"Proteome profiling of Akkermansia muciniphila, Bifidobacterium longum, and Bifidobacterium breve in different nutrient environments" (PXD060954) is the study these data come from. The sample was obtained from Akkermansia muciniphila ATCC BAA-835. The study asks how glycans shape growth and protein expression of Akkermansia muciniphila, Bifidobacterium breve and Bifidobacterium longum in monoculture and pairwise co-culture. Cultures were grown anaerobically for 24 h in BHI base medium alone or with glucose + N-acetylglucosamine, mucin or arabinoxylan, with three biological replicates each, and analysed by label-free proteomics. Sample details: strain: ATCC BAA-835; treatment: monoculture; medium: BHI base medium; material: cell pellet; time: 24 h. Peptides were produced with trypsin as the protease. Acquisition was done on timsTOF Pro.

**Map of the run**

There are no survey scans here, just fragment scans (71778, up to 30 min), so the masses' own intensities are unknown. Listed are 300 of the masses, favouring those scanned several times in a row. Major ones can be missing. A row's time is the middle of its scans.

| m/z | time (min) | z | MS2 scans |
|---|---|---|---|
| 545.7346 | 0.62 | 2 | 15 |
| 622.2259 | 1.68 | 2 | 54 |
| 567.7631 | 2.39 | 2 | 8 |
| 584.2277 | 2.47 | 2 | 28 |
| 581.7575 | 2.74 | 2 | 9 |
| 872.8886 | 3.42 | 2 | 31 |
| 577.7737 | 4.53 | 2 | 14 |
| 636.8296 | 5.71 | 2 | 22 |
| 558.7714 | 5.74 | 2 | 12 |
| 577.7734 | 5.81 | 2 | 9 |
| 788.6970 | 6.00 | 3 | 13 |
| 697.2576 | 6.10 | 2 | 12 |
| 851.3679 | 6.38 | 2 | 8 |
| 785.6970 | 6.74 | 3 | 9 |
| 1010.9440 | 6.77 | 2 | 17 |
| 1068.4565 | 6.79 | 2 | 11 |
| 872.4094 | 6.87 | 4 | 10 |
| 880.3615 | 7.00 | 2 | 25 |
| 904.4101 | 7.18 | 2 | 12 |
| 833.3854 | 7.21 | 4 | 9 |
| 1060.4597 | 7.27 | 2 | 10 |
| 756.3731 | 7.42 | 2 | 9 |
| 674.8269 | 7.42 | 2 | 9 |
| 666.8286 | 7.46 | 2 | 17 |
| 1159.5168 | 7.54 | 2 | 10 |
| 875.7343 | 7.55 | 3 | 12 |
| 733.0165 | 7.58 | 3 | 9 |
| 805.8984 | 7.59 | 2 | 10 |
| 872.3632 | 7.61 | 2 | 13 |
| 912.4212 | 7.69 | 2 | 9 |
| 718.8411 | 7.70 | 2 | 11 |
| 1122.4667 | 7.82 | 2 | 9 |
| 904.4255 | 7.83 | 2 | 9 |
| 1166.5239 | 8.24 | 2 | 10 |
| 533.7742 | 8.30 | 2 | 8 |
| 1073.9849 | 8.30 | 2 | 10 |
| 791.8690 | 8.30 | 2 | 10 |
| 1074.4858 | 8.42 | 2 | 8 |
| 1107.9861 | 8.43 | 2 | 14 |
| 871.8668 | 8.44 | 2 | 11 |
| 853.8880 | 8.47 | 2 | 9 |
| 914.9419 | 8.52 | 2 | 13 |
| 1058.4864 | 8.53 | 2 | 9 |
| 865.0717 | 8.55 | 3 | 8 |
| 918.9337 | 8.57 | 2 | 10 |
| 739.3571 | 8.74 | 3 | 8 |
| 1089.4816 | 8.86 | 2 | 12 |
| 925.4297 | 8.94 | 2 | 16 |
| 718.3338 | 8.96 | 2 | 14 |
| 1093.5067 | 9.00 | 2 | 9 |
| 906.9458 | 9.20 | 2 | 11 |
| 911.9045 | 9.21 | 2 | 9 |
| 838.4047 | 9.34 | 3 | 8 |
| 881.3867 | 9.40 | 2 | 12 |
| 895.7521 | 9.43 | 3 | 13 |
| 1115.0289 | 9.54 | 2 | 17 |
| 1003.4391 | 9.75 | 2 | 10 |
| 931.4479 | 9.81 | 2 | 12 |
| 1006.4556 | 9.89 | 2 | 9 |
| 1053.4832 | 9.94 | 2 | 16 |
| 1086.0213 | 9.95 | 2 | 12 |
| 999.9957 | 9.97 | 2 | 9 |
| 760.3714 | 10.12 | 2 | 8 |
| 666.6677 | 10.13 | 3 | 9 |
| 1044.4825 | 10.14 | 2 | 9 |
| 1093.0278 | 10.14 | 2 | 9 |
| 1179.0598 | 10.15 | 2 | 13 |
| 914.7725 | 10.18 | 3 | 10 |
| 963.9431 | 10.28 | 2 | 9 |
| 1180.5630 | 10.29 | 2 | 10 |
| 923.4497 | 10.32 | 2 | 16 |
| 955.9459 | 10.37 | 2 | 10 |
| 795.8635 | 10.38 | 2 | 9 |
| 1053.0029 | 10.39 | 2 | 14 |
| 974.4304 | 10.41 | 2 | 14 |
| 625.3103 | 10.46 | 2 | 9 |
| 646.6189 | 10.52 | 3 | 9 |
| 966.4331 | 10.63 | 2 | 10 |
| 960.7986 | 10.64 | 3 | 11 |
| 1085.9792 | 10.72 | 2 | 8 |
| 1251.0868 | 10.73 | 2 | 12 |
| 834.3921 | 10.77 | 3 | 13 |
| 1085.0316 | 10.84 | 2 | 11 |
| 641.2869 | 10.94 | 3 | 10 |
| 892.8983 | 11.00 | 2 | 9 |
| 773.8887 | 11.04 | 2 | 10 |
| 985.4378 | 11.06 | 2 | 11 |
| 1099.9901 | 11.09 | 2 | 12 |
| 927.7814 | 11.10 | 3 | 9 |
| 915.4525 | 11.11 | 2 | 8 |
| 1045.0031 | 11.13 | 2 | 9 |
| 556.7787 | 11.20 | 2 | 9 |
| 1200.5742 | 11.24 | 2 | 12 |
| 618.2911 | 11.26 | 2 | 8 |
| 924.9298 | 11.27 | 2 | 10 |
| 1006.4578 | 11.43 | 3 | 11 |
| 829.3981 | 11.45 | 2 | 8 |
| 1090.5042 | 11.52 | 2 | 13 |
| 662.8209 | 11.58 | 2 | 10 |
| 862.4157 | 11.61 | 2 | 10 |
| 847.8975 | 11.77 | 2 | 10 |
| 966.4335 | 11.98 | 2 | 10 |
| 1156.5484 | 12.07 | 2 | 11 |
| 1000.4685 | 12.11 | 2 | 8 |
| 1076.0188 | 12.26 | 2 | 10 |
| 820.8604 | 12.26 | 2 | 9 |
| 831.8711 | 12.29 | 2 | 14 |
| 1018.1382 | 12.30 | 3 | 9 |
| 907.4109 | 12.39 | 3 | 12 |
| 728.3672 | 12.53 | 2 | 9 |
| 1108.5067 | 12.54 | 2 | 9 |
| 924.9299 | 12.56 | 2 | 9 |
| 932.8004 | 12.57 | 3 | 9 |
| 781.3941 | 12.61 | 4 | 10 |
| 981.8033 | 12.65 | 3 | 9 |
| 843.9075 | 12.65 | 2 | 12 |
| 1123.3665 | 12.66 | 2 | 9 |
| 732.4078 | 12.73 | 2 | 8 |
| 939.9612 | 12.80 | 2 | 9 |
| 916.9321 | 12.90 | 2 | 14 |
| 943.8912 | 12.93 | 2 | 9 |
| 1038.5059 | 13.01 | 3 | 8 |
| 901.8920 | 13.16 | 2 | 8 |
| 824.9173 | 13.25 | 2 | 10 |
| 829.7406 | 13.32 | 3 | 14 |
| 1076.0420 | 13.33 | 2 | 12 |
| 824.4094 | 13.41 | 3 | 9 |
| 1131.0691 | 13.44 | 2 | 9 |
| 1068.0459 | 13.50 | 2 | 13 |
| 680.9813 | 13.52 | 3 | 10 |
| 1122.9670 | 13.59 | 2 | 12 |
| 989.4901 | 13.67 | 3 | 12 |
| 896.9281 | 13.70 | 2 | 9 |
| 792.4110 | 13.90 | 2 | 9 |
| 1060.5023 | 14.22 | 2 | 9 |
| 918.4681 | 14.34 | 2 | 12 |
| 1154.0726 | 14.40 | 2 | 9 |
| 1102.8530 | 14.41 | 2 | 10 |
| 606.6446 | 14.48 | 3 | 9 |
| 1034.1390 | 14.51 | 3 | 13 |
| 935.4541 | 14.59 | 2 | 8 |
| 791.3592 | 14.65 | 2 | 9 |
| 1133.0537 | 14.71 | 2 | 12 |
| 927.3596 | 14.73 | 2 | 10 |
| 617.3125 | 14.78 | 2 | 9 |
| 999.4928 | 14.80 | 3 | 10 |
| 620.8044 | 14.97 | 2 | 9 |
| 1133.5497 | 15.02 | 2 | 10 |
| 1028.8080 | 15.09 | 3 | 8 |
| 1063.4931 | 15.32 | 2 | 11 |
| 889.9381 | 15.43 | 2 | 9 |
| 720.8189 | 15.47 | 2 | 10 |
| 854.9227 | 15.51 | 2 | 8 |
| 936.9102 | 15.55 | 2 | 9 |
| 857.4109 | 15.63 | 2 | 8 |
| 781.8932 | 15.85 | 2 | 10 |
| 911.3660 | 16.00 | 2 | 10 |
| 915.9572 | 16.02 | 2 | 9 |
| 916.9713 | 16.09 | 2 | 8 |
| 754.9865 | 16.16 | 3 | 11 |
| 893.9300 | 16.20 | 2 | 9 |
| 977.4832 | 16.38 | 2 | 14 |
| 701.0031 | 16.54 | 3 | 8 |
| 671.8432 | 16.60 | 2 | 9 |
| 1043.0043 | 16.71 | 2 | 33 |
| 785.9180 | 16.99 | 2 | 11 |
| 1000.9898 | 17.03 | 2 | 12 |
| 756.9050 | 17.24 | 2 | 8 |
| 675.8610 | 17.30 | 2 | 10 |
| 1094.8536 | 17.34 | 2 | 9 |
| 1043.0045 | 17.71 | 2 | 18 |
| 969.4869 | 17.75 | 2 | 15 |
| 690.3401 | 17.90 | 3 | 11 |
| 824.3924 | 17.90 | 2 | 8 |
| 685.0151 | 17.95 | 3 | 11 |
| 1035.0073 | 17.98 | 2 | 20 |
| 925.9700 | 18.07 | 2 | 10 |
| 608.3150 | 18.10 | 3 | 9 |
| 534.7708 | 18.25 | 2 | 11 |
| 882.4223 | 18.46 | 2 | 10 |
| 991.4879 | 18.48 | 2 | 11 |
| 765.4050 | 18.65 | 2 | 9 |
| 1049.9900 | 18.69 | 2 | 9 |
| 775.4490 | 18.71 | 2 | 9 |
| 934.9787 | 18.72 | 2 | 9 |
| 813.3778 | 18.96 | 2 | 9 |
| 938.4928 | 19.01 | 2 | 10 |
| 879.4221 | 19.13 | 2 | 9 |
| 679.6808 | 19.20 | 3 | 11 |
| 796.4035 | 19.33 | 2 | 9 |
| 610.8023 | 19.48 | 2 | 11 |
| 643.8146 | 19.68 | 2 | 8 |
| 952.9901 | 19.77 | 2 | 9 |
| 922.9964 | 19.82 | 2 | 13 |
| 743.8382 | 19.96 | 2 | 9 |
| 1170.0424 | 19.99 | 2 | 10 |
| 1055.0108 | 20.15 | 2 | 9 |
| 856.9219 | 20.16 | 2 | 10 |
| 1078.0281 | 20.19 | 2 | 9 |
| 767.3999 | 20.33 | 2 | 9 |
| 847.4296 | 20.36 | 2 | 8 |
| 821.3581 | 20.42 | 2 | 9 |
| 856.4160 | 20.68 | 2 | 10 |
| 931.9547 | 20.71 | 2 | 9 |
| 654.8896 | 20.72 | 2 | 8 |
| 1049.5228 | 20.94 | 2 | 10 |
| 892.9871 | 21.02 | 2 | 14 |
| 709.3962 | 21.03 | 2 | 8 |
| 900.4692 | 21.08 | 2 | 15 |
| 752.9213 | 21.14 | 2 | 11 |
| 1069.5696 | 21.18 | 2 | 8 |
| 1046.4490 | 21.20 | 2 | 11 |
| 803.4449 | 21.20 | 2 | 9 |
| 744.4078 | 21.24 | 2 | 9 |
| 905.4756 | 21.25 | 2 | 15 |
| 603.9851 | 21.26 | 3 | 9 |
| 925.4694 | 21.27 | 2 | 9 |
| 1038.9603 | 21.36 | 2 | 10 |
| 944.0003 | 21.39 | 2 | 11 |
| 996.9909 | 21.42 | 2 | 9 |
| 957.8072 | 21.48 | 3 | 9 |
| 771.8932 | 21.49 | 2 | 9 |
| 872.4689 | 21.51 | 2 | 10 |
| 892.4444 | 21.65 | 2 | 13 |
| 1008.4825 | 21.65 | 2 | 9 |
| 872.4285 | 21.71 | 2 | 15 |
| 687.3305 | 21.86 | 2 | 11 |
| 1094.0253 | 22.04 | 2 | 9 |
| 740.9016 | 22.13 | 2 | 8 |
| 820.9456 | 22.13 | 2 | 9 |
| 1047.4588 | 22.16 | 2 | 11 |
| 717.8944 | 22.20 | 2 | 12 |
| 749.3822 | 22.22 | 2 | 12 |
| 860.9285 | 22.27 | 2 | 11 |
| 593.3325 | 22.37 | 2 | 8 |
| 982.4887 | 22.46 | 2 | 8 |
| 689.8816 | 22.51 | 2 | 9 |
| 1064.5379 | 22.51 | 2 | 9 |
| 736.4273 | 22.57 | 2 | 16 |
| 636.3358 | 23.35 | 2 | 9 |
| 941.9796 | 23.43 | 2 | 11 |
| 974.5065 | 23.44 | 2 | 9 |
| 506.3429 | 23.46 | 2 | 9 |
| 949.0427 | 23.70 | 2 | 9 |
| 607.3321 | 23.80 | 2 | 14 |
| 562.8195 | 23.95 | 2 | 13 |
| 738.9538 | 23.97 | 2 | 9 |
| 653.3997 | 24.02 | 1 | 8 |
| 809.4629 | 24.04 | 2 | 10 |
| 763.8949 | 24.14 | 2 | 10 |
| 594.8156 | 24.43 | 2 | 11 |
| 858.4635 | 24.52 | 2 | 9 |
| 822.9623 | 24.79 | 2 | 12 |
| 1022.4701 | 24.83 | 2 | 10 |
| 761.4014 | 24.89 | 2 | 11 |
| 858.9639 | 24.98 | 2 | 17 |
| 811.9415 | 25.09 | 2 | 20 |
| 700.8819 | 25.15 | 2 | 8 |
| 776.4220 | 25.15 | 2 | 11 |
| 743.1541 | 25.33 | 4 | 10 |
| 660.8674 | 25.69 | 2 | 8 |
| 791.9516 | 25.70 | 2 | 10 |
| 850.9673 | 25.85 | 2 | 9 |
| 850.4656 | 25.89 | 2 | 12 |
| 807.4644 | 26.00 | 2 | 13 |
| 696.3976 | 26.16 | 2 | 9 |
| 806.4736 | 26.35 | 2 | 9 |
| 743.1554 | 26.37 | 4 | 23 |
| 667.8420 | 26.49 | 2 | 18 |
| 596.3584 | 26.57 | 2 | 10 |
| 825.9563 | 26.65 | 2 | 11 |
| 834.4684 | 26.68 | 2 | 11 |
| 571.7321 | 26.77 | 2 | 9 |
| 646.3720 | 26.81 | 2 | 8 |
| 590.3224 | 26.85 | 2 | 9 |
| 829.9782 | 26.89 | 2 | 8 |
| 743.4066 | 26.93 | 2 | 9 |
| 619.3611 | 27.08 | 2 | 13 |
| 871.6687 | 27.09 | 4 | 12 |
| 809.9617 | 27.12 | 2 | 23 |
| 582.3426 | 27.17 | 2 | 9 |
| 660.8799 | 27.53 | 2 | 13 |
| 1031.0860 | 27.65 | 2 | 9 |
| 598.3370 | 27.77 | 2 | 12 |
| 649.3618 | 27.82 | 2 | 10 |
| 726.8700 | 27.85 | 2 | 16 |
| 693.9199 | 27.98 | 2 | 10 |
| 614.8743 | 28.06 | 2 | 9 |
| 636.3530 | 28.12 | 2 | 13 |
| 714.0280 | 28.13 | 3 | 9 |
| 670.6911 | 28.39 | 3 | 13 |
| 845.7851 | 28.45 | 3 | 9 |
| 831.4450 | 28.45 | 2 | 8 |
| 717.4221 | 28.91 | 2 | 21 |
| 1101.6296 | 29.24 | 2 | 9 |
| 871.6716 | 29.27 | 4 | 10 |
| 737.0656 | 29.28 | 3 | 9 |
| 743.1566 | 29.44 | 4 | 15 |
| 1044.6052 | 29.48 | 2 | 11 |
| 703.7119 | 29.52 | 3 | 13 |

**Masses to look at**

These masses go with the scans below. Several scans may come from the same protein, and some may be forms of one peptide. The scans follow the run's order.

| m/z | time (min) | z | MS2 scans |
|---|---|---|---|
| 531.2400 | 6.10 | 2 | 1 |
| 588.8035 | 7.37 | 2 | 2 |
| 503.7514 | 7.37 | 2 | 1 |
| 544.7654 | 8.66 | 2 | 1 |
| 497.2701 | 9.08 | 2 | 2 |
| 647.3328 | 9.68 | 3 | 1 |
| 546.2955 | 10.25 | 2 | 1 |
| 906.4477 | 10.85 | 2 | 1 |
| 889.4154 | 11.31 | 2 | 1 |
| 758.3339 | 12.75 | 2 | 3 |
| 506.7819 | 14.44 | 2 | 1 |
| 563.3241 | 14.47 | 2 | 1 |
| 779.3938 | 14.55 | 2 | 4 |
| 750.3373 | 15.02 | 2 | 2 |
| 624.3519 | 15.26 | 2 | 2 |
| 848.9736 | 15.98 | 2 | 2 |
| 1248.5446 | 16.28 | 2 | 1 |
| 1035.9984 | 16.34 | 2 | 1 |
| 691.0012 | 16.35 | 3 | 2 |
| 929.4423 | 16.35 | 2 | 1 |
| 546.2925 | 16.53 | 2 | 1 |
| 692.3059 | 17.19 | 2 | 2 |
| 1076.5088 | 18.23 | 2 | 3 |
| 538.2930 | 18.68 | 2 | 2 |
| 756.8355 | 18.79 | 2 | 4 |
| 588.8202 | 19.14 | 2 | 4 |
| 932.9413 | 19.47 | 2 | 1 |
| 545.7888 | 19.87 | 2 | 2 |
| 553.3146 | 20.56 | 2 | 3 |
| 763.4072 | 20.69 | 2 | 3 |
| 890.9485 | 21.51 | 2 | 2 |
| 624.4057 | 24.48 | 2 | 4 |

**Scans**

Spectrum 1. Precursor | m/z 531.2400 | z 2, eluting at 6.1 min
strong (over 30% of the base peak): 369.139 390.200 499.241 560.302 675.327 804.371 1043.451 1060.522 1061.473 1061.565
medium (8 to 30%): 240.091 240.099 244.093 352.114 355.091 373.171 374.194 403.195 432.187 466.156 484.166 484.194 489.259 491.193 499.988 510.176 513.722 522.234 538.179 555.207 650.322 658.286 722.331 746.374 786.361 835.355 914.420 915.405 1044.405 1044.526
Fragment matches: b(2)-H2O = 240.099 | internal NE = 244.093 | b(3)-H2O = 369.139 | y(3)-NH3 = 373.171 | y(3) = 390.200 | b(4)-H2O = 484.166 | y(4) = 489.259 | precursor-H2O++ = 522.234 | b(5)-H2O = 555.207 | y(5) = 560.302 | y(6) = 675.327 | y(7)-H2O = 786.361 | y(7) = 804.371 | y(8)-H2O = 914.420 | y(8)-NH3 = 915.405 | precursor = 1061.473
Candidate sequences: {"EQEDAVNEK": 0.99}
Source protein: Capsular exopolysaccharide family (Amuc_1413, B2UKW3)

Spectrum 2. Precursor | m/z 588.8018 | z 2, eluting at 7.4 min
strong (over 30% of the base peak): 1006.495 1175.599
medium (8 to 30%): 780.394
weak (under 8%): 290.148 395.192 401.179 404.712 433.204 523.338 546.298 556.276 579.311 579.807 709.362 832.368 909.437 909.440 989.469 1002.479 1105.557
Fragment matches: y(2) = 290.148 | y(3)-NH3 = 401.179 | y(4) = 546.298 | precursor-H2O++ = 579.807 | y(5) = 709.362 | y(6) = 780.394 | y(7) = 909.440 | y(8)-NH3 = 989.469 | b(9) = 1002.479 | y(8) = 1006.495 | y(9) = 1105.557
Candidate sequences: {"AVPEAYKQDR": 0.99}
Source protein: Capsular exopolysaccharide family (Amuc_1413, B2UKW3)

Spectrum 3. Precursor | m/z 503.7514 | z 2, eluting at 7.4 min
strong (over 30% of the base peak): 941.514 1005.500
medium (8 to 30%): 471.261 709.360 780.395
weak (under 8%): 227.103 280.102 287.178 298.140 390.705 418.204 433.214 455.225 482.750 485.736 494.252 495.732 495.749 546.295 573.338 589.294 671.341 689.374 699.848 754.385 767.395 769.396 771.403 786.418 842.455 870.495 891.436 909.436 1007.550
Compared with scan 2, the neutral mass is about 170.10 Da lighter. The peaks in common include scan 2's y(4), y(5), y(6) and y(7).
Fragment matches: b(2) = 227.103 | b(3) = 298.140 | y(6)++ = 390.705 | y(3) = 418.204 | y(7)++ = 455.225 | y(4) = 546.295 | b(5) = 589.294 | y(5) = 709.360 | y(6) = 780.395 | y(7)-H2O = 891.436 | y(7) = 909.436
Candidate sequences: {"PEAYKQDR": 0.99}
Source protein: Capsular exopolysaccharide family (Amuc_1413, B2UKW3)

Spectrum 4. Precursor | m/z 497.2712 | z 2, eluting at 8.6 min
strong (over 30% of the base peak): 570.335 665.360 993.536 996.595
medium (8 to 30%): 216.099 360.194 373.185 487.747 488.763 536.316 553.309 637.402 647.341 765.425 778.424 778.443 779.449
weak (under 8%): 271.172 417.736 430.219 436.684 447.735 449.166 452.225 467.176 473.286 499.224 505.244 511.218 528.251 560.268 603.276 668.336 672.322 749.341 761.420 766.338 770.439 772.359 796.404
Fragment matches: b(2) = 216.099 | precursor-NH3++ = 488.763 | y(4) = 536.316 | y(5)-H2O = 647.341 | y(5) = 665.360 | y(6)-NH3 = 761.420 | y(6) = 778.443 | precursor = 993.536
Candidate sequences: {"TNIEFNKK": 0.90}
Source protein: Capsular exopolysaccharide family (Amuc_1413, B2UKW3)

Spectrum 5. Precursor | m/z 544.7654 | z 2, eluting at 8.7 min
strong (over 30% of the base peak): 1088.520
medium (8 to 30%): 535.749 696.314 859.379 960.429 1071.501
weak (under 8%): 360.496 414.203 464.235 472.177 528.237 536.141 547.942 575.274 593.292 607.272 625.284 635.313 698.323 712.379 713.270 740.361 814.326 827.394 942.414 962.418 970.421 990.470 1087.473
Fragment matches: b(7)++ = 414.203 | b(5)-H2O = 575.274 | b(5) = 593.292 | y(5)-H2O = 607.272 | y(5) = 625.284 | y(6) = 696.314 | b(6) = 740.361 | b(7) = 827.394 | y(7) = 859.379 | b(8) = 942.414 | y(8) = 960.429 | precursor = 1088.520
Candidate sequences: {"KTYAEFSDK": 0.99}
Source protein: Capsular exopolysaccharide family (Amuc_1413, B2UKW3)

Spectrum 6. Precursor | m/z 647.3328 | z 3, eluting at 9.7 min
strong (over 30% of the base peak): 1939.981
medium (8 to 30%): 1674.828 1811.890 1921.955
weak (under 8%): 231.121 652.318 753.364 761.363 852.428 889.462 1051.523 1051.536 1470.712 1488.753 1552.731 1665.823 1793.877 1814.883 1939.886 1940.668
Fragment matches: b(5) = 652.318 | b(6) = 753.364 | y(6) = 761.363 | b(7) = 852.428 | y(7) = 889.462 | b(9) = 1051.536 | y(13) = 1488.753 | b(13) = 1552.731 | b(14) = 1665.823 | y(14) = 1674.828 | b(15) = 1793.877 | y(15) = 1811.890 | precursor = 1939.981
Candidate sequences: {"KHWEATVAQKEEDLQK": 0.99}
Source protein: Capsular exopolysaccharide family (Amuc_1413, B2UKW3)

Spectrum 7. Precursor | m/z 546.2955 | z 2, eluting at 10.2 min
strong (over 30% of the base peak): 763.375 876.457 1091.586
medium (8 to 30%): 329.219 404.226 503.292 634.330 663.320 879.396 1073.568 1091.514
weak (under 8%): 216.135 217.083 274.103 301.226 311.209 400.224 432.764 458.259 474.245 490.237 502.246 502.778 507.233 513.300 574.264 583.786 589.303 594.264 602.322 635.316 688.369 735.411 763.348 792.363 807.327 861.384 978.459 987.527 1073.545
Fragment matches: b(2) = 216.135 | a(3) = 301.226 | b(3)-H2O = 311.209 | b(3) = 329.219 | y(4) = 404.226 | b(4) = 458.259 | y(9)++ = 502.778 | y(5) = 503.292 | b(5) = 589.303 | y(6) = 634.330 | b(6) = 688.369 | y(7) = 763.375 | y(8) = 876.457 | y(9)-NH3 = 987.527 | precursor = 1091.586
Candidate sequences: {"SKLEMVAASR": 0.99}
Source protein: Capsular exopolysaccharide family (Amuc_1413, B2UKW3)
Likely interfering peptide: IVSEGVNSMR (2+, m/z 546.28): y(4) = 507.233 | y(6) = 663.320 | y(7) = 792.363 | y(8) = 879.396 | y(9) = 978.459

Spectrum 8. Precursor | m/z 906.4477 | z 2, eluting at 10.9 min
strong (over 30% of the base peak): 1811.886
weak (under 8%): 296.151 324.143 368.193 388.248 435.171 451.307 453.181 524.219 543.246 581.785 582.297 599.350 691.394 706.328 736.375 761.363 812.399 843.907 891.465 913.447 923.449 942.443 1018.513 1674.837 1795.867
Compared with scan 6, this peptide measures about 128.10 Da lighter. Shared peaks include scan 6's y(6) and y(14). Moved by the same mass: scan 6's b(5) to 524.219 (b(4) here), b(9) to 923.449 (b(8) here).
Fragment matches: a(2) = 296.151 | b(2) = 324.143 | y(3) = 388.248 | b(3)-H2O = 435.171 | b(3) = 453.181 | b(4) = 524.219 | b(10)-H2O++ = 581.785 | b(6)-H2O = 706.328 | y(13)-NH3++ = 736.375 | y(6) = 761.363 | b(8) = 923.449 | y(14) = 1674.837 | precursor = 1811.886
Candidate sequences: {"HWEATVAQKEEDLQK": 0.99}
Source protein: Capsular exopolysaccharide family (Amuc_1413, B2UKW3)

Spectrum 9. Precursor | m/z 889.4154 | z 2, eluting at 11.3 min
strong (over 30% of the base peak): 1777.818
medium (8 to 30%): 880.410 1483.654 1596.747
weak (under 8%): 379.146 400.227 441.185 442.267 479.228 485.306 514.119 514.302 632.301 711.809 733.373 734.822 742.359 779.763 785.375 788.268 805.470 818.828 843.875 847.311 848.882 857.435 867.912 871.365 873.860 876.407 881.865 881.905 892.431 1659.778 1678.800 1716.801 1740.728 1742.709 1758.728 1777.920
Fragment matches: b(4) = 442.267 | precursor-H2O++ = 880.410 | b(14) = 1483.654 | b(15) = 1596.747 | precursor = 1777.818
Candidate sequences: {"AKELAATQSHDSEDLY": 0.60}
Source protein: Capsular exopolysaccharide family (Amuc_1413, B2UKW3), if the peptide is right

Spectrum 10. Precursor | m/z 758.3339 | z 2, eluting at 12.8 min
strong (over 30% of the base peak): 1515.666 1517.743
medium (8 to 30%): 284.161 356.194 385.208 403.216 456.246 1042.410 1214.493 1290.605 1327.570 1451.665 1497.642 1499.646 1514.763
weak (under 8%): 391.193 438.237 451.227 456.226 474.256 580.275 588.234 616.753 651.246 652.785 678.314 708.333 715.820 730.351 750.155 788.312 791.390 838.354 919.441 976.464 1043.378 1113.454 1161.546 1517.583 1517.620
Fragment matches: b(3)-H2O = 284.161 | b(4)-H2O = 385.208 | b(4) = 403.216 | y(3) = 451.227 | b(5)-H2O = 456.246 | b(5) = 474.256 | y(4) = 580.275 | b(7) = 678.314 | y(6) = 838.354 | y(8) = 1042.410 | y(9) = 1113.454 | y(10) = 1214.493 | y(11) = 1327.570 | precursor = 1515.666
Candidate sequences: {"STLTAGM[Oxidation]EEEEFR": 0.99}
Source protein: Capsular exopolysaccharide family (Amuc_1413, B2UKW3)

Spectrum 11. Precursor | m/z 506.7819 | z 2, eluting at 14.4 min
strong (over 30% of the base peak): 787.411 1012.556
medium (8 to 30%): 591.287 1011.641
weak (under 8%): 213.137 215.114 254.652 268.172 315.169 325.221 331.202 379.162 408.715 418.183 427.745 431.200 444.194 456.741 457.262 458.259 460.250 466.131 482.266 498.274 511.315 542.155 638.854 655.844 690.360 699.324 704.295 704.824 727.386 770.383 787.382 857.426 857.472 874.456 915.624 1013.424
Fragment matches: y(2)-NH3 = 215.114 | internal KPV = 325.221 | y(8)++ = 458.259 | y(4) = 460.250 | precursor-NH3++ = 498.274 | y(5) = 591.287 | y(6) = 690.360 | y(7)-NH3 = 770.383 | y(7) = 787.411 | precursor = 1012.556
Candidate sequences: {"PKPVMDIGR": 0.99}
Source protein: Capsular exopolysaccharide family (Amuc_1413, B2UKW3)

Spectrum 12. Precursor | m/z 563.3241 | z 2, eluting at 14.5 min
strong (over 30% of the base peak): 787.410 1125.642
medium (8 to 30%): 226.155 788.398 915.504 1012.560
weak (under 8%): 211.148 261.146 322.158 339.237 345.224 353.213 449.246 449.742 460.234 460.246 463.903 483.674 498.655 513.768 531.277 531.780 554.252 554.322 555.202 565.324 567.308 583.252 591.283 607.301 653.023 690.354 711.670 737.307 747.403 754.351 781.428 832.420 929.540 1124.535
Against scan 11, this peptide measures about 113.08 Da heavier. The peaks in common include scan 11's y(4), y(5), y(6) and y(7).
Fragment matches: b(2) = 211.148 | internal PK = 226.155 | b(3) = 339.237 | y(3) = 345.224 | y(8)-H2O++ = 449.246 | y(8)-NH3++ = 449.742 | y(4) = 460.246 | precursor-H2O++ = 554.322 | y(5) = 591.283 | y(6) = 690.354 | b(7) = 781.428 | y(7) = 787.410 | y(8) = 915.504 | y(9) = 1012.560 | precursor = 1125.642
Candidate sequences: {"LPKPVMDIGR": 0.99}
Source protein: Capsular exopolysaccharide family (Amuc_1413, B2UKW3)

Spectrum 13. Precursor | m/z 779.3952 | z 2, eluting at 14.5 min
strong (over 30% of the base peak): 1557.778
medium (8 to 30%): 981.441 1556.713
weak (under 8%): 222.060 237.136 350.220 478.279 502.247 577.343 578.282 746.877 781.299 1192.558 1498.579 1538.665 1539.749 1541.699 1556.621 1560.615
Fragment matches: b(2) = 237.136 | b(3) = 350.220 | b(4) = 478.279 | b(5) = 577.343 | y(8) = 981.441
Candidate sequences: {"HVLQVPMYEQASR": 0.90}
Source protein: Capsular exopolysaccharide family (Amuc_1413, B2UKW3)

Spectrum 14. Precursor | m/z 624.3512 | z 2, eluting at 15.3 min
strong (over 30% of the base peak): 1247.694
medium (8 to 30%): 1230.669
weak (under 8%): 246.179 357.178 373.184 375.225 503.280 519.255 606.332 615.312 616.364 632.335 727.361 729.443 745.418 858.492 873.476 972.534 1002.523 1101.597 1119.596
Fragment matches: y(2) = 246.179 | internal NEL = 357.178 | b(3)-NH3 = 373.184 | y(3) = 375.225 | y(4) = 503.280 | b(4) = 519.255 | b(5)-NH3 = 615.312 | y(5) = 616.364 | b(5) = 632.335 | y(6) = 729.443 | b(6) = 745.418 | y(7) = 858.492 | b(7) = 873.476 | y(8) = 972.534 | b(8) = 1002.523 | b(9) = 1101.597 | y(9) = 1119.596 | precursor = 1247.694
Candidate sequences: {"KFNELLQEVK": 0.99}
Source protein: Capsular exopolysaccharide family (Amuc_1413, B2UKW3)

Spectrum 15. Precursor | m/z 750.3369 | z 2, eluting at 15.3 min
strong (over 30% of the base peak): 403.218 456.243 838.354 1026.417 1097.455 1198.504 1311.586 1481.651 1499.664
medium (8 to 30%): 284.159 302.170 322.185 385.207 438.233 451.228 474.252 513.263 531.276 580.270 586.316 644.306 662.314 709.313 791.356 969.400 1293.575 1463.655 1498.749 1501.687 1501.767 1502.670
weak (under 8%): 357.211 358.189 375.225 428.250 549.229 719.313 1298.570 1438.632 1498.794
Compared with scan 10, the neutral mass is about 15.99 Da lighter. Shared peaks include that scan's b(4), b(5), y(3), y(4) and y(6). Shifted by that mass: that scan's b(7) to 662.314, y(8) to 1026.417, y(9) to 1097.455, y(10) to 1198.504, y(11) to 1311.586.
Fragment matches: b(3)-H2O = 284.159 | b(3) = 302.170 | y(2) = 322.185 | a(4) = 375.225 | b(4)-H2O = 385.207 | b(4) = 403.218 | y(3) = 451.228 | b(5)-H2O = 456.243 | b(5) = 474.252 | b(6)-H2O = 513.263 | b(6) = 531.276 | y(9)++ = 549.229 | y(4) = 580.270 | b(7)-H2O = 644.306 | b(7) = 662.314 | y(5) = 709.313 | b(8) = 791.356 | y(6) = 838.354 | y(7) = 969.400 | y(8) = 1026.417 | y(9) = 1097.455 | y(10) = 1198.504 | y(11)-H2O = 1293.575 | y(11) = 1311.586 | precursor = 1499.664
Candidate sequences: {"STLTAGMEEEEFR": 0.99}
Source protein: Capsular exopolysaccharide family (Amuc_1413, B2UKW3)

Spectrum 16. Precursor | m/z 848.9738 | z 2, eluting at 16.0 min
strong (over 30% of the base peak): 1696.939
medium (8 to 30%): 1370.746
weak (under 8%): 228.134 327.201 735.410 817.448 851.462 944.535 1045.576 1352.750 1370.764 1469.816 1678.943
Fragment matches: b(2) = 228.134 | b(3) = 327.201 | y(14)++ = 735.410 | y(9) = 944.535 | y(10) = 1045.576 | y(13) = 1370.746 | y(14) = 1469.816 | precursor = 1696.939
Candidate sequences: {"INVPEVTKPLSVSDAK": 0.90}
Source protein: Regulatory protein, FmdB family (Amuc_0556, B2UP24)

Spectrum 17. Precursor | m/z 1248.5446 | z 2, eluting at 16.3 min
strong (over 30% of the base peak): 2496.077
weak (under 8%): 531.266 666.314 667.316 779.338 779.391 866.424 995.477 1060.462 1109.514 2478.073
Fragment matches: y(4) = 531.266 | b(5) = 666.314 | b(6) = 779.391 | b(7) = 866.424 | b(8) = 995.477 | y(9) = 1060.462 | b(9) = 1109.514 | precursor = 2496.077
Candidate sequences: {"PIYEYISENPDDPGQSC[Carbamidomethyl]PVC[Carbamidomethyl]R": 0.90}
Source protein: Regulatory protein, FmdB family (Amuc_0556, B2UP24)

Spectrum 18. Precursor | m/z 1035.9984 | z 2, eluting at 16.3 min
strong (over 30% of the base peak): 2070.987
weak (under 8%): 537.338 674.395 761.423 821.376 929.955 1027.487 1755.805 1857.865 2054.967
Fragment matches: b(5) = 537.338 | b(6) = 674.395 | b(7) = 761.423 | y(7) = 821.376 | precursor-NH3++ = 1027.487 | y(17) = 1857.865 | precursor = 2070.987
Candidate sequences: {"NVPILHSSDVMGPDAEAYR": 0.90}
Source protein: Capsular exopolysaccharide family (Amuc_1413, B2UKW3)

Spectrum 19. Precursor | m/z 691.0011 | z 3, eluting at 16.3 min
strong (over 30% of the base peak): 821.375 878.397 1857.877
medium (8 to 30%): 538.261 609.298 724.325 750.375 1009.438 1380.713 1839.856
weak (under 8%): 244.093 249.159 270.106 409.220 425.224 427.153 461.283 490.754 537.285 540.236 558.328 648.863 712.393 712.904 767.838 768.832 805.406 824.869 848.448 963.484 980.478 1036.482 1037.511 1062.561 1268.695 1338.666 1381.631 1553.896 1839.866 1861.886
Fragment matches: internal GPD = 270.106 | y(3) = 409.220 | internal PILH = 461.283 | y(4) = 538.261 | y(5) = 609.298 | y(6) = 724.325 | y(14)++ = 767.838 | y(7) = 821.375 | b(8) = 848.448 | y(8) = 878.397 | b(9) = 963.484 | y(9) = 1009.438 | b(10) = 1062.561 | y(17)-H2O = 1839.866 | y(17) = 1857.877
Candidate sequences: {"NVPILHSSDVMGPDAEAYR": 0.99}
Source protein: Capsular exopolysaccharide family (Amuc_1413, B2UKW3)

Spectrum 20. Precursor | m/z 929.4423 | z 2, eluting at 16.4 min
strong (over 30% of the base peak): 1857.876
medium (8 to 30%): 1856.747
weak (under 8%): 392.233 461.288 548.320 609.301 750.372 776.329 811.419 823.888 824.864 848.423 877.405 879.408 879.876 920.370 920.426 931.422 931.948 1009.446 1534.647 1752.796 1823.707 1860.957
Relative to scan 19, this peptide measures about 213.11 Da lighter. The peaks in common include scan 19's y(5) and y(9). Moved by the same mass: that scan's b(9) to 750.372 (b(7) here).
Fragment matches: b(4) = 461.288 | b(5) = 548.320 | y(5) = 609.301 | b(7) = 750.372 | precursor-H2O++ = 920.426 | y(9) = 1009.446 | y(14) = 1534.647 | precursor = 1857.876
Candidate sequences: {"PILHSSDVMGPDAEAYR": 0.90}
Source protein: Capsular exopolysaccharide family (Amuc_1413, B2UKW3)

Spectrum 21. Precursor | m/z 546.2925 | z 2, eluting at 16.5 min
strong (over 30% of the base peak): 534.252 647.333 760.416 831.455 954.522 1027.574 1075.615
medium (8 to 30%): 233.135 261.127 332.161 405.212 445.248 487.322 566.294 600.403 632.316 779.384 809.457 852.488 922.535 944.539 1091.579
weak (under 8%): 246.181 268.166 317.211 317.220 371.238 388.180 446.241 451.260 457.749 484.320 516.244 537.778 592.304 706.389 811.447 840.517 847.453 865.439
Fragment matches: a(2) = 233.135 | b(2) = 261.127 | b(3)-CH4SO = 268.166 | b(3) = 332.161 | y(3)-NH3 = 388.180 | y(3) = 405.212 | b(4) = 445.248 | y(4)-H2O = 516.244 | y(4) = 534.252 | precursor-NH3++ = 537.778 | y(5) = 647.333 | y(6) = 760.416 | y(7) = 831.455 | y(8) = 944.539 | precursor = 1091.579
Candidate sequences: {"M[Oxidation]LALLETER": 0.99}
Source protein: Capsular exopolysaccharide family (Amuc_1413, B2UKW3)

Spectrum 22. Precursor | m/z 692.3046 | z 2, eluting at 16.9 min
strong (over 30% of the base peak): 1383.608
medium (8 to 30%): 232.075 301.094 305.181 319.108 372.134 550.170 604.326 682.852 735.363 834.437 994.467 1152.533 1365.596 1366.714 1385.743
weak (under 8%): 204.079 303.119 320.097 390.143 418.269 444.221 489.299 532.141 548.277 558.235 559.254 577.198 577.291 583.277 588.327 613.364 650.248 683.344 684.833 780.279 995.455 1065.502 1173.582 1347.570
Fragment matches: a(2) = 204.079 | b(2) = 232.075 | b(3)-H2O = 301.094 | y(3) = 305.181 | b(3) = 319.108 | b(4)-H2O = 372.134 | b(4) = 390.143 | y(4) = 418.269 | y(5) = 489.299 | b(5) = 550.170 | y(6) = 604.326 | y(7) = 735.363 | b(7) = 780.279 | y(8) = 834.437 | y(9) = 994.467 | y(10) = 1065.502 | y(11) = 1152.533 | precursor = 1383.608
Candidate sequences: {"C[Carbamidomethyl]ASAC[Carbamidomethyl]VMDALTGK": 0.99}
Source protein: Serine-type D-Ala-D-Ala carboxypeptidase (Amuc_0444, B2UNH0)

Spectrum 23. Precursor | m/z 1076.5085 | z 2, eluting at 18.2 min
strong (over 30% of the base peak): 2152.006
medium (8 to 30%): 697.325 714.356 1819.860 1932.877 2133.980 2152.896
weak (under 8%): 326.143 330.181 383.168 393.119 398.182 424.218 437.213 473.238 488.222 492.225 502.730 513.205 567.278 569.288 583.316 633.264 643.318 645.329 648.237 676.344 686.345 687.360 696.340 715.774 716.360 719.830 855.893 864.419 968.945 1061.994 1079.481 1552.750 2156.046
Fragment matches: internal NPN = 326.143 | internal NPNG = 383.168 | y(4) = 492.225 | y(6) = 676.344 | b(7)-H2O = 696.340 | b(7)-NH3 = 697.325 | b(7) = 714.356 | y(13)++ = 719.830 | y(8) = 864.419 | y(17) = 1819.860 | precursor = 2152.006
Candidate sequences: {"FANPNGLPADQYSTAIDMAR": 0.90}
Source protein: Serine-type D-Ala-D-Ala carboxypeptidase (Amuc_0444, B2UNH0)

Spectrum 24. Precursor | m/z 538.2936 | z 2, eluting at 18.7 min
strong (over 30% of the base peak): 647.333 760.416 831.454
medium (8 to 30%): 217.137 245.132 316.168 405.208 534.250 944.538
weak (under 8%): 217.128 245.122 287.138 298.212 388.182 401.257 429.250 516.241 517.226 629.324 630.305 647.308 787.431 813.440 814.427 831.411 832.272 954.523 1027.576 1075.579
Compared with scan 21, this peptide measures about 16.00 Da lighter. The peaks in common include scan 21's y(3), y(4), y(5), y(6), y(7) and y(8). Moved by the same mass: scan 21's b(2) to 245.132, b(3) to 316.168, b(4) to 429.250.
Fragment matches: a(2) = 217.137 | b(2) = 245.132 | y(2)-NH3 = 287.138 | internal LAL = 298.212 | b(3) = 316.168 | y(3)-NH3 = 388.182 | a(4) = 401.257 | y(3) = 405.208 | b(4) = 429.250 | y(4)-H2O = 516.241 | y(4)-NH3 = 517.226 | y(4) = 534.250 | y(5)-H2O = 629.324 | y(5)-NH3 = 630.305 | y(5) = 647.333 | y(6) = 760.416 | y(7)-H2O = 813.440 | y(7)-NH3 = 814.427 | y(7) = 831.454 | y(8) = 944.538 | precursor = 1075.579
Candidate sequences: {"MLALLETER": 0.99}
Source protein: Capsular exopolysaccharide family (Amuc_1413, B2UKW3)

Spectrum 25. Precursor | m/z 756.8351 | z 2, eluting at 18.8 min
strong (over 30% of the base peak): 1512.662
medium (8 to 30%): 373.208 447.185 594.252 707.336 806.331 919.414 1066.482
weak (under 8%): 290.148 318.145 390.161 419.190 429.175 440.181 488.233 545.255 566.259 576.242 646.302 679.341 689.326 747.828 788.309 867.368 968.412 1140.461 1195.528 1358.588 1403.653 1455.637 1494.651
Fragment matches: y(4) = 566.259 | b(7) = 689.326 | precursor-H2O++ = 747.828 | y(6)-H2O = 806.331 | precursor = 1512.662
Candidate sequences: {"NTLTAGMEEEDFR": 0.60}
Source protein: a variant or close relative of Capsular exopolysaccharide family (Amuc_1413, B2UKW3), if the peptide is right

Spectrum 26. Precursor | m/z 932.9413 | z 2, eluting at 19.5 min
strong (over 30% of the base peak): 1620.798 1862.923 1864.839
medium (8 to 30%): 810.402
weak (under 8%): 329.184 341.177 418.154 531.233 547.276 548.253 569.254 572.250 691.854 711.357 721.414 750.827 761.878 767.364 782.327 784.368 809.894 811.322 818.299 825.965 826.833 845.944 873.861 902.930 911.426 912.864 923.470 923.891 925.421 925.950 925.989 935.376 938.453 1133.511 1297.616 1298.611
Fragment matches: nothing assigned
Candidate sequences: no reliable match

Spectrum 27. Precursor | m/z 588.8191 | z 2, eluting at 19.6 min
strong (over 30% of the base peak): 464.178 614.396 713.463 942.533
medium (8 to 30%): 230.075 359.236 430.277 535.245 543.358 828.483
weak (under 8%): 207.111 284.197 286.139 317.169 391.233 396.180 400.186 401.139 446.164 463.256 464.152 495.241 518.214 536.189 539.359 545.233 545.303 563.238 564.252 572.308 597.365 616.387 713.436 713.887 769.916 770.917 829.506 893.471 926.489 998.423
Fragment matches: a(2) = 207.111 | internal ND = 230.075 | internal VAL = 284.197 | internal DVA = 286.139 | y(3) = 359.236 | y(4) = 430.277 | b(4)-H2O = 446.164 | y(9)-NH3++ = 463.256 | b(4) = 464.178 | a(5) = 535.245 | y(5) = 543.358 | b(5)-H2O = 545.233 | y(10)++ = 545.303 | b(5) = 563.238 | y(6)-NH3 = 597.365 | y(6) = 614.396 | y(7) = 713.463 | y(8) = 828.483 | y(9) = 942.533
Candidate sequences: {"SFNDVALALAR": 0.99}
Source protein: Serine-type D-Ala-D-Ala carboxypeptidase (Amuc_0444, B2UNH0)

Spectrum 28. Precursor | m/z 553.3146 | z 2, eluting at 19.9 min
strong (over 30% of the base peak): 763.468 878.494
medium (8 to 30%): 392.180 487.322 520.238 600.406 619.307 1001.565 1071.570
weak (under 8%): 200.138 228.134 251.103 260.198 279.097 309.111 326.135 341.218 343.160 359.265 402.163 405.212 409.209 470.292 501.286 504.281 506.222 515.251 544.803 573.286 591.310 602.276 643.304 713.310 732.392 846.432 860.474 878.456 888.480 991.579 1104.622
Fragment matches: a(2) = 200.138 | b(2) = 228.134 | internal DY-CO = 251.103 | y(2) = 260.198 | internal DY = 279.097 | b(3)-NH3 = 326.135 | internal LQV = 341.218 | b(3) = 343.160 | y(3) = 359.265 | internal IDY = 392.180 | internal YLQ = 405.212 | y(4)-NH3 = 470.292 | y(4) = 487.322 | internal YLQV = 504.281 | b(4) = 506.222 | internal DYLQ = 520.238 | precursor-NH3++ = 544.803 | a(5) = 591.310 | y(5) = 600.406 | b(5)-NH3 = 602.276 | b(5) = 619.307 | y(6) = 763.468 | b(7) = 846.432 | y(7) = 878.494 | y(8) = 991.579
Candidate sequences: {"NIDYLQVLK": 0.99}
Source protein: Capsular exopolysaccharide family (Amuc_1413, B2UKW3)

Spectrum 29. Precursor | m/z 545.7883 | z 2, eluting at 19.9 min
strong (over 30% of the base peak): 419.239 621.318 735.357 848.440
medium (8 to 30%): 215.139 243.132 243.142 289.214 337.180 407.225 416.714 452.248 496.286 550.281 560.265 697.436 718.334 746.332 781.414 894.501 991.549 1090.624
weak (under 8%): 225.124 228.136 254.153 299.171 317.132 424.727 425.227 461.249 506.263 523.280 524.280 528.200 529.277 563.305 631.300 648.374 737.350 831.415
Fragment matches: a(2) = 215.139 | b(2)-H2O = 225.124 | b(2) = 243.132 | internal LNA = 299.171 | y(3) = 419.239 | y(7)++ = 424.727 | b(4)-H2O = 452.248 | b(5)-H2O = 523.280 | y(4) = 550.281 | y(5) = 621.318 | y(6)-NH3 = 718.334 | y(6) = 735.357 | y(7)-NH3 = 831.415 | y(7) = 848.440
Candidate sequences: {"ELLNAMMIR": 0.95}
Source protein: Serine-type D-Ala-D-Ala carboxypeptidase (Amuc_0444, B2UNH0)
Likely interfering peptide: VPIGGFLPYK (2+, m/z 545.82): y(3) = 407.225 | y(7) = 781.414 | y(8) = 894.501 | y(9) = 991.549

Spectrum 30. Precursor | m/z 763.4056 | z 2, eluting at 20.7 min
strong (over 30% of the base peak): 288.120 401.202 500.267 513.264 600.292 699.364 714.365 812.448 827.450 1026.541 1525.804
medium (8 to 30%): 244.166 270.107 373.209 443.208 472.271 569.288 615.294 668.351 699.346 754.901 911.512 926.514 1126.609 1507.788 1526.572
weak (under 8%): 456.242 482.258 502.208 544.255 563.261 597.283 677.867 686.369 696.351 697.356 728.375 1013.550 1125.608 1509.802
Fragment matches: y(2) = 244.166 | b(3)-H2O = 270.107 | b(3) = 288.120 | a(4) = 373.209 | b(4) = 401.202 | internal DLVD = 443.208 | y(4) = 456.242 | a(5) = 472.271 | b(5)-H2O = 482.258 | b(5) = 500.267 | y(5) = 513.264 | b(6)-H2O = 597.283 | y(6) = 600.292 | b(6) = 615.294 | y(13)-H2O++ = 668.351 | a(7) = 686.369 | b(7)-H2O = 696.351 | y(7) = 699.364 | b(7) = 714.365 | precursor-NH3++ = 754.901 | y(8) = 812.448 | b(8) = 827.450 | y(9) = 911.512 | b(9) = 926.514 | b(10) = 1013.550 | y(10) = 1026.541 | y(11) = 1125.608 | precursor = 1525.804
Candidate sequences: {"ATDLVDVIVSGPDPK": 0.99}
Source protein: Capsular exopolysaccharide family (Amuc_1413, B2UKW3)

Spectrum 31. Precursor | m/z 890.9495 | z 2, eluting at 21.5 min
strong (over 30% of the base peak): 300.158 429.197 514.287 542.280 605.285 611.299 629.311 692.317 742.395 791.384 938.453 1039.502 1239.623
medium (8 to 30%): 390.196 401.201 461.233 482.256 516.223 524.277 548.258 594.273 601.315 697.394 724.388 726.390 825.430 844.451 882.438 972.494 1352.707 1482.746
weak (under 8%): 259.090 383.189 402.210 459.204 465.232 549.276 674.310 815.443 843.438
Fragment matches: internal EE = 259.090 | b(3) = 300.158 | y(4) = 390.196 | a(4) = 401.201 | b(4) = 429.197 | internal EEIS = 459.204 | y(5) = 461.233 | a(5) = 514.287 | b(5) = 542.280 | a(6) = 601.315 | y(7) = 605.285 | b(6)-H2O = 611.299 | b(6) = 629.311 | y(8)-H2O = 674.310 | y(8) = 692.317 | b(7)-H2O = 724.388 | b(7) = 742.395 | y(9) = 791.384 | a(8) = 815.443 | b(8)-H2O = 825.430 | b(8) = 843.438 | precursor-NH3++ = 882.438 | y(10) = 938.453 | b(9)-H2O = 972.494 | y(11) = 1039.502 | y(13) = 1239.623 | y(14) = 1352.707
Candidate sequences: {"GLEEISLTFVSGSAGEGK": 0.99}
Source protein: Capsular exopolysaccharide family (Amuc_1413, B2UKW3)

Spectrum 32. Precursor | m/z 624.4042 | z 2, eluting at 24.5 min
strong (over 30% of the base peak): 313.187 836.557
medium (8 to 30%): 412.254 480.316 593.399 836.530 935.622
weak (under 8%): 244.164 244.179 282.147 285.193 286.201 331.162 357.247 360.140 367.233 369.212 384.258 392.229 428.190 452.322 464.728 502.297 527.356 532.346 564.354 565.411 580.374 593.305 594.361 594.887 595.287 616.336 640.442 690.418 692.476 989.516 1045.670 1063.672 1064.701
Fragment matches: y(2) = 244.164 | a(3) = 285.193 | b(3) = 313.187 | y(3) = 357.247 | internal PVLG = 367.233 | a(4) = 384.258 | b(4) = 412.254 | y(4)-H2O = 452.322 | internal PVLGI = 480.316 | y(5) = 527.356 | y(10)++ = 532.346 | y(11)-NH3++ = 580.374 | internal PVLGII = 593.399 | y(6) = 640.442 | y(8) = 836.557 | y(9) = 935.622 | y(10) = 1063.672
Candidate sequences: {"ALQVPVLGIIPK": 0.99}
Source protein: Capsular exopolysaccharide family (Amuc_1413, B2UKW3)

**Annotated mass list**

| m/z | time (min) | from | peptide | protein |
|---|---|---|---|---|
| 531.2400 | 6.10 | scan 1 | EQEDAVNEK | Capsular exopolysaccharide family (B2UKW3) |
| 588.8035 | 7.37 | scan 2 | AVPEAYKQDR | Capsular exopolysaccharide family (B2UKW3) |
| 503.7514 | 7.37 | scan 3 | PEAYKQDR | Capsular exopolysaccharide family (B2UKW3) |
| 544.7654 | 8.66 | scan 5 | KTYAEFSDK | Capsular exopolysaccharide family (B2UKW3) |
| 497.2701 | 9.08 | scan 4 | TNIEFNKK | Capsular exopolysaccharide family (B2UKW3) |
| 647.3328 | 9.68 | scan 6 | KHWEATVAQKEEDLQK | Capsular exopolysaccharide family (B2UKW3) |
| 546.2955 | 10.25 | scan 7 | SKLEMVAASR | Capsular exopolysaccharide family (B2UKW3) |
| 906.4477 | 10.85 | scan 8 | HWEATVAQKEEDLQK | Capsular exopolysaccharide family (B2UKW3) |
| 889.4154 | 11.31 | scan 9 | AKELAATQSHDSEDLY (uncertain) | Capsular exopolysaccharide family (B2UKW3), if the peptide is right |
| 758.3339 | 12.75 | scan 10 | STLTAGM[Oxidation]EEEEFR | Capsular exopolysaccharide family (B2UKW3) |
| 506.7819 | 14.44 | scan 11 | PKPVMDIGR | Capsular exopolysaccharide family (B2UKW3) |
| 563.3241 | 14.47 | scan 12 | LPKPVMDIGR | Capsular exopolysaccharide family (B2UKW3) |
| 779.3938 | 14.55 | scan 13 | HVLQVPMYEQASR | Capsular exopolysaccharide family (B2UKW3) |
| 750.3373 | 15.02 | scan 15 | STLTAGMEEEEFR | Capsular exopolysaccharide family (B2UKW3) |
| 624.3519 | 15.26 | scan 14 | KFNELLQEVK | Capsular exopolysaccharide family (B2UKW3) |
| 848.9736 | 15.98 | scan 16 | INVPEVTKPLSVSDAK | Regulatory protein, FmdB family (B2UP24) |
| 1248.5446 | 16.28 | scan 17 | PIYEYISENPDDPGQSC[Carbamidomethyl]PVC[Carbamidomethyl]R | Regulatory protein, FmdB family (B2UP24) |
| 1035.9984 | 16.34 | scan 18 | NVPILHSSDVMGPDAEAYR | Capsular exopolysaccharide family (B2UKW3) |
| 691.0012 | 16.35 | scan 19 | NVPILHSSDVMGPDAEAYR | Capsular exopolysaccharide family (B2UKW3) |
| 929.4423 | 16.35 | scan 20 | PILHSSDVMGPDAEAYR | Capsular exopolysaccharide family (B2UKW3) |
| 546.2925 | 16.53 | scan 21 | M[Oxidation]LALLETER | Capsular exopolysaccharide family (B2UKW3) |
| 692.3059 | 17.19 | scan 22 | C[Carbamidomethyl]ASAC[Carbamidomethyl]VMDALTGK | Serine-type D-Ala-D-Ala carboxypeptidase (B2UNH0) |
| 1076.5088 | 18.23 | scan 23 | FANPNGLPADQYSTAIDMAR | Serine-type D-Ala-D-Ala carboxypeptidase (B2UNH0) |
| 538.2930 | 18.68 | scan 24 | MLALLETER | Capsular exopolysaccharide family (B2UKW3) |
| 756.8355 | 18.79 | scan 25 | NTLTAGMEEEDFR (uncertain) | a variant or close relative of Capsular exopolysaccharide family (B2UKW3), if the peptide is right |
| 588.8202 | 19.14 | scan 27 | SFNDVALALAR | Serine-type D-Ala-D-Ala carboxypeptidase (B2UNH0) |
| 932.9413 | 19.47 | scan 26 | unknown | - |
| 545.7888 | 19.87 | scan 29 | ELLNAMMIR | Serine-type D-Ala-D-Ala carboxypeptidase (B2UNH0) |
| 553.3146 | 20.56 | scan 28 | NIDYLQVLK | Capsular exopolysaccharide family (B2UKW3) |
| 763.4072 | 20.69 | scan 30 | ATDLVDVIVSGPDPK | Capsular exopolysaccharide family (B2UKW3) |
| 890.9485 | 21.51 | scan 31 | GLEEISLTFVSGSAGEGK | Capsular exopolysaccharide family (B2UKW3) |
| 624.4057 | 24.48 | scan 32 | ALQVPVLGIIPK | Capsular exopolysaccharide family (B2UKW3) |

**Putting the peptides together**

- Scans 1, 2, 3, 4, 5, 6, 7, 8, 10, 11, 12, 13, 14, 15, 18, 19, 20, 21, 24, 28, 30, 31 and 32: 20 peptides of Capsular exopolysaccharide family (Amuc_1413, B2UKW3). These scans cover residues 15-23, 61-70, 133-147, 155-164, 185-193, 218-230, 283-291, 310-318, 337-375, 460-490, 494-519 and 603-612 of its 735 residues. Scans 9 and 25 may belong here too.
- Scans 16 and 17: 2 peptides of Regulatory protein, FmdB family (Amuc_0556, B2UP24). These scans cover residues 2-22 and 53-68 of its 86 residues.
- Scans 22, 23, 27 and 29: 4 peptides of Serine-type D-Ala-D-Ala carboxypeptidase (Amuc_0444, B2UNH0). These scans cover residues 70-82, 143-162 and 189-208 of its 307 residues.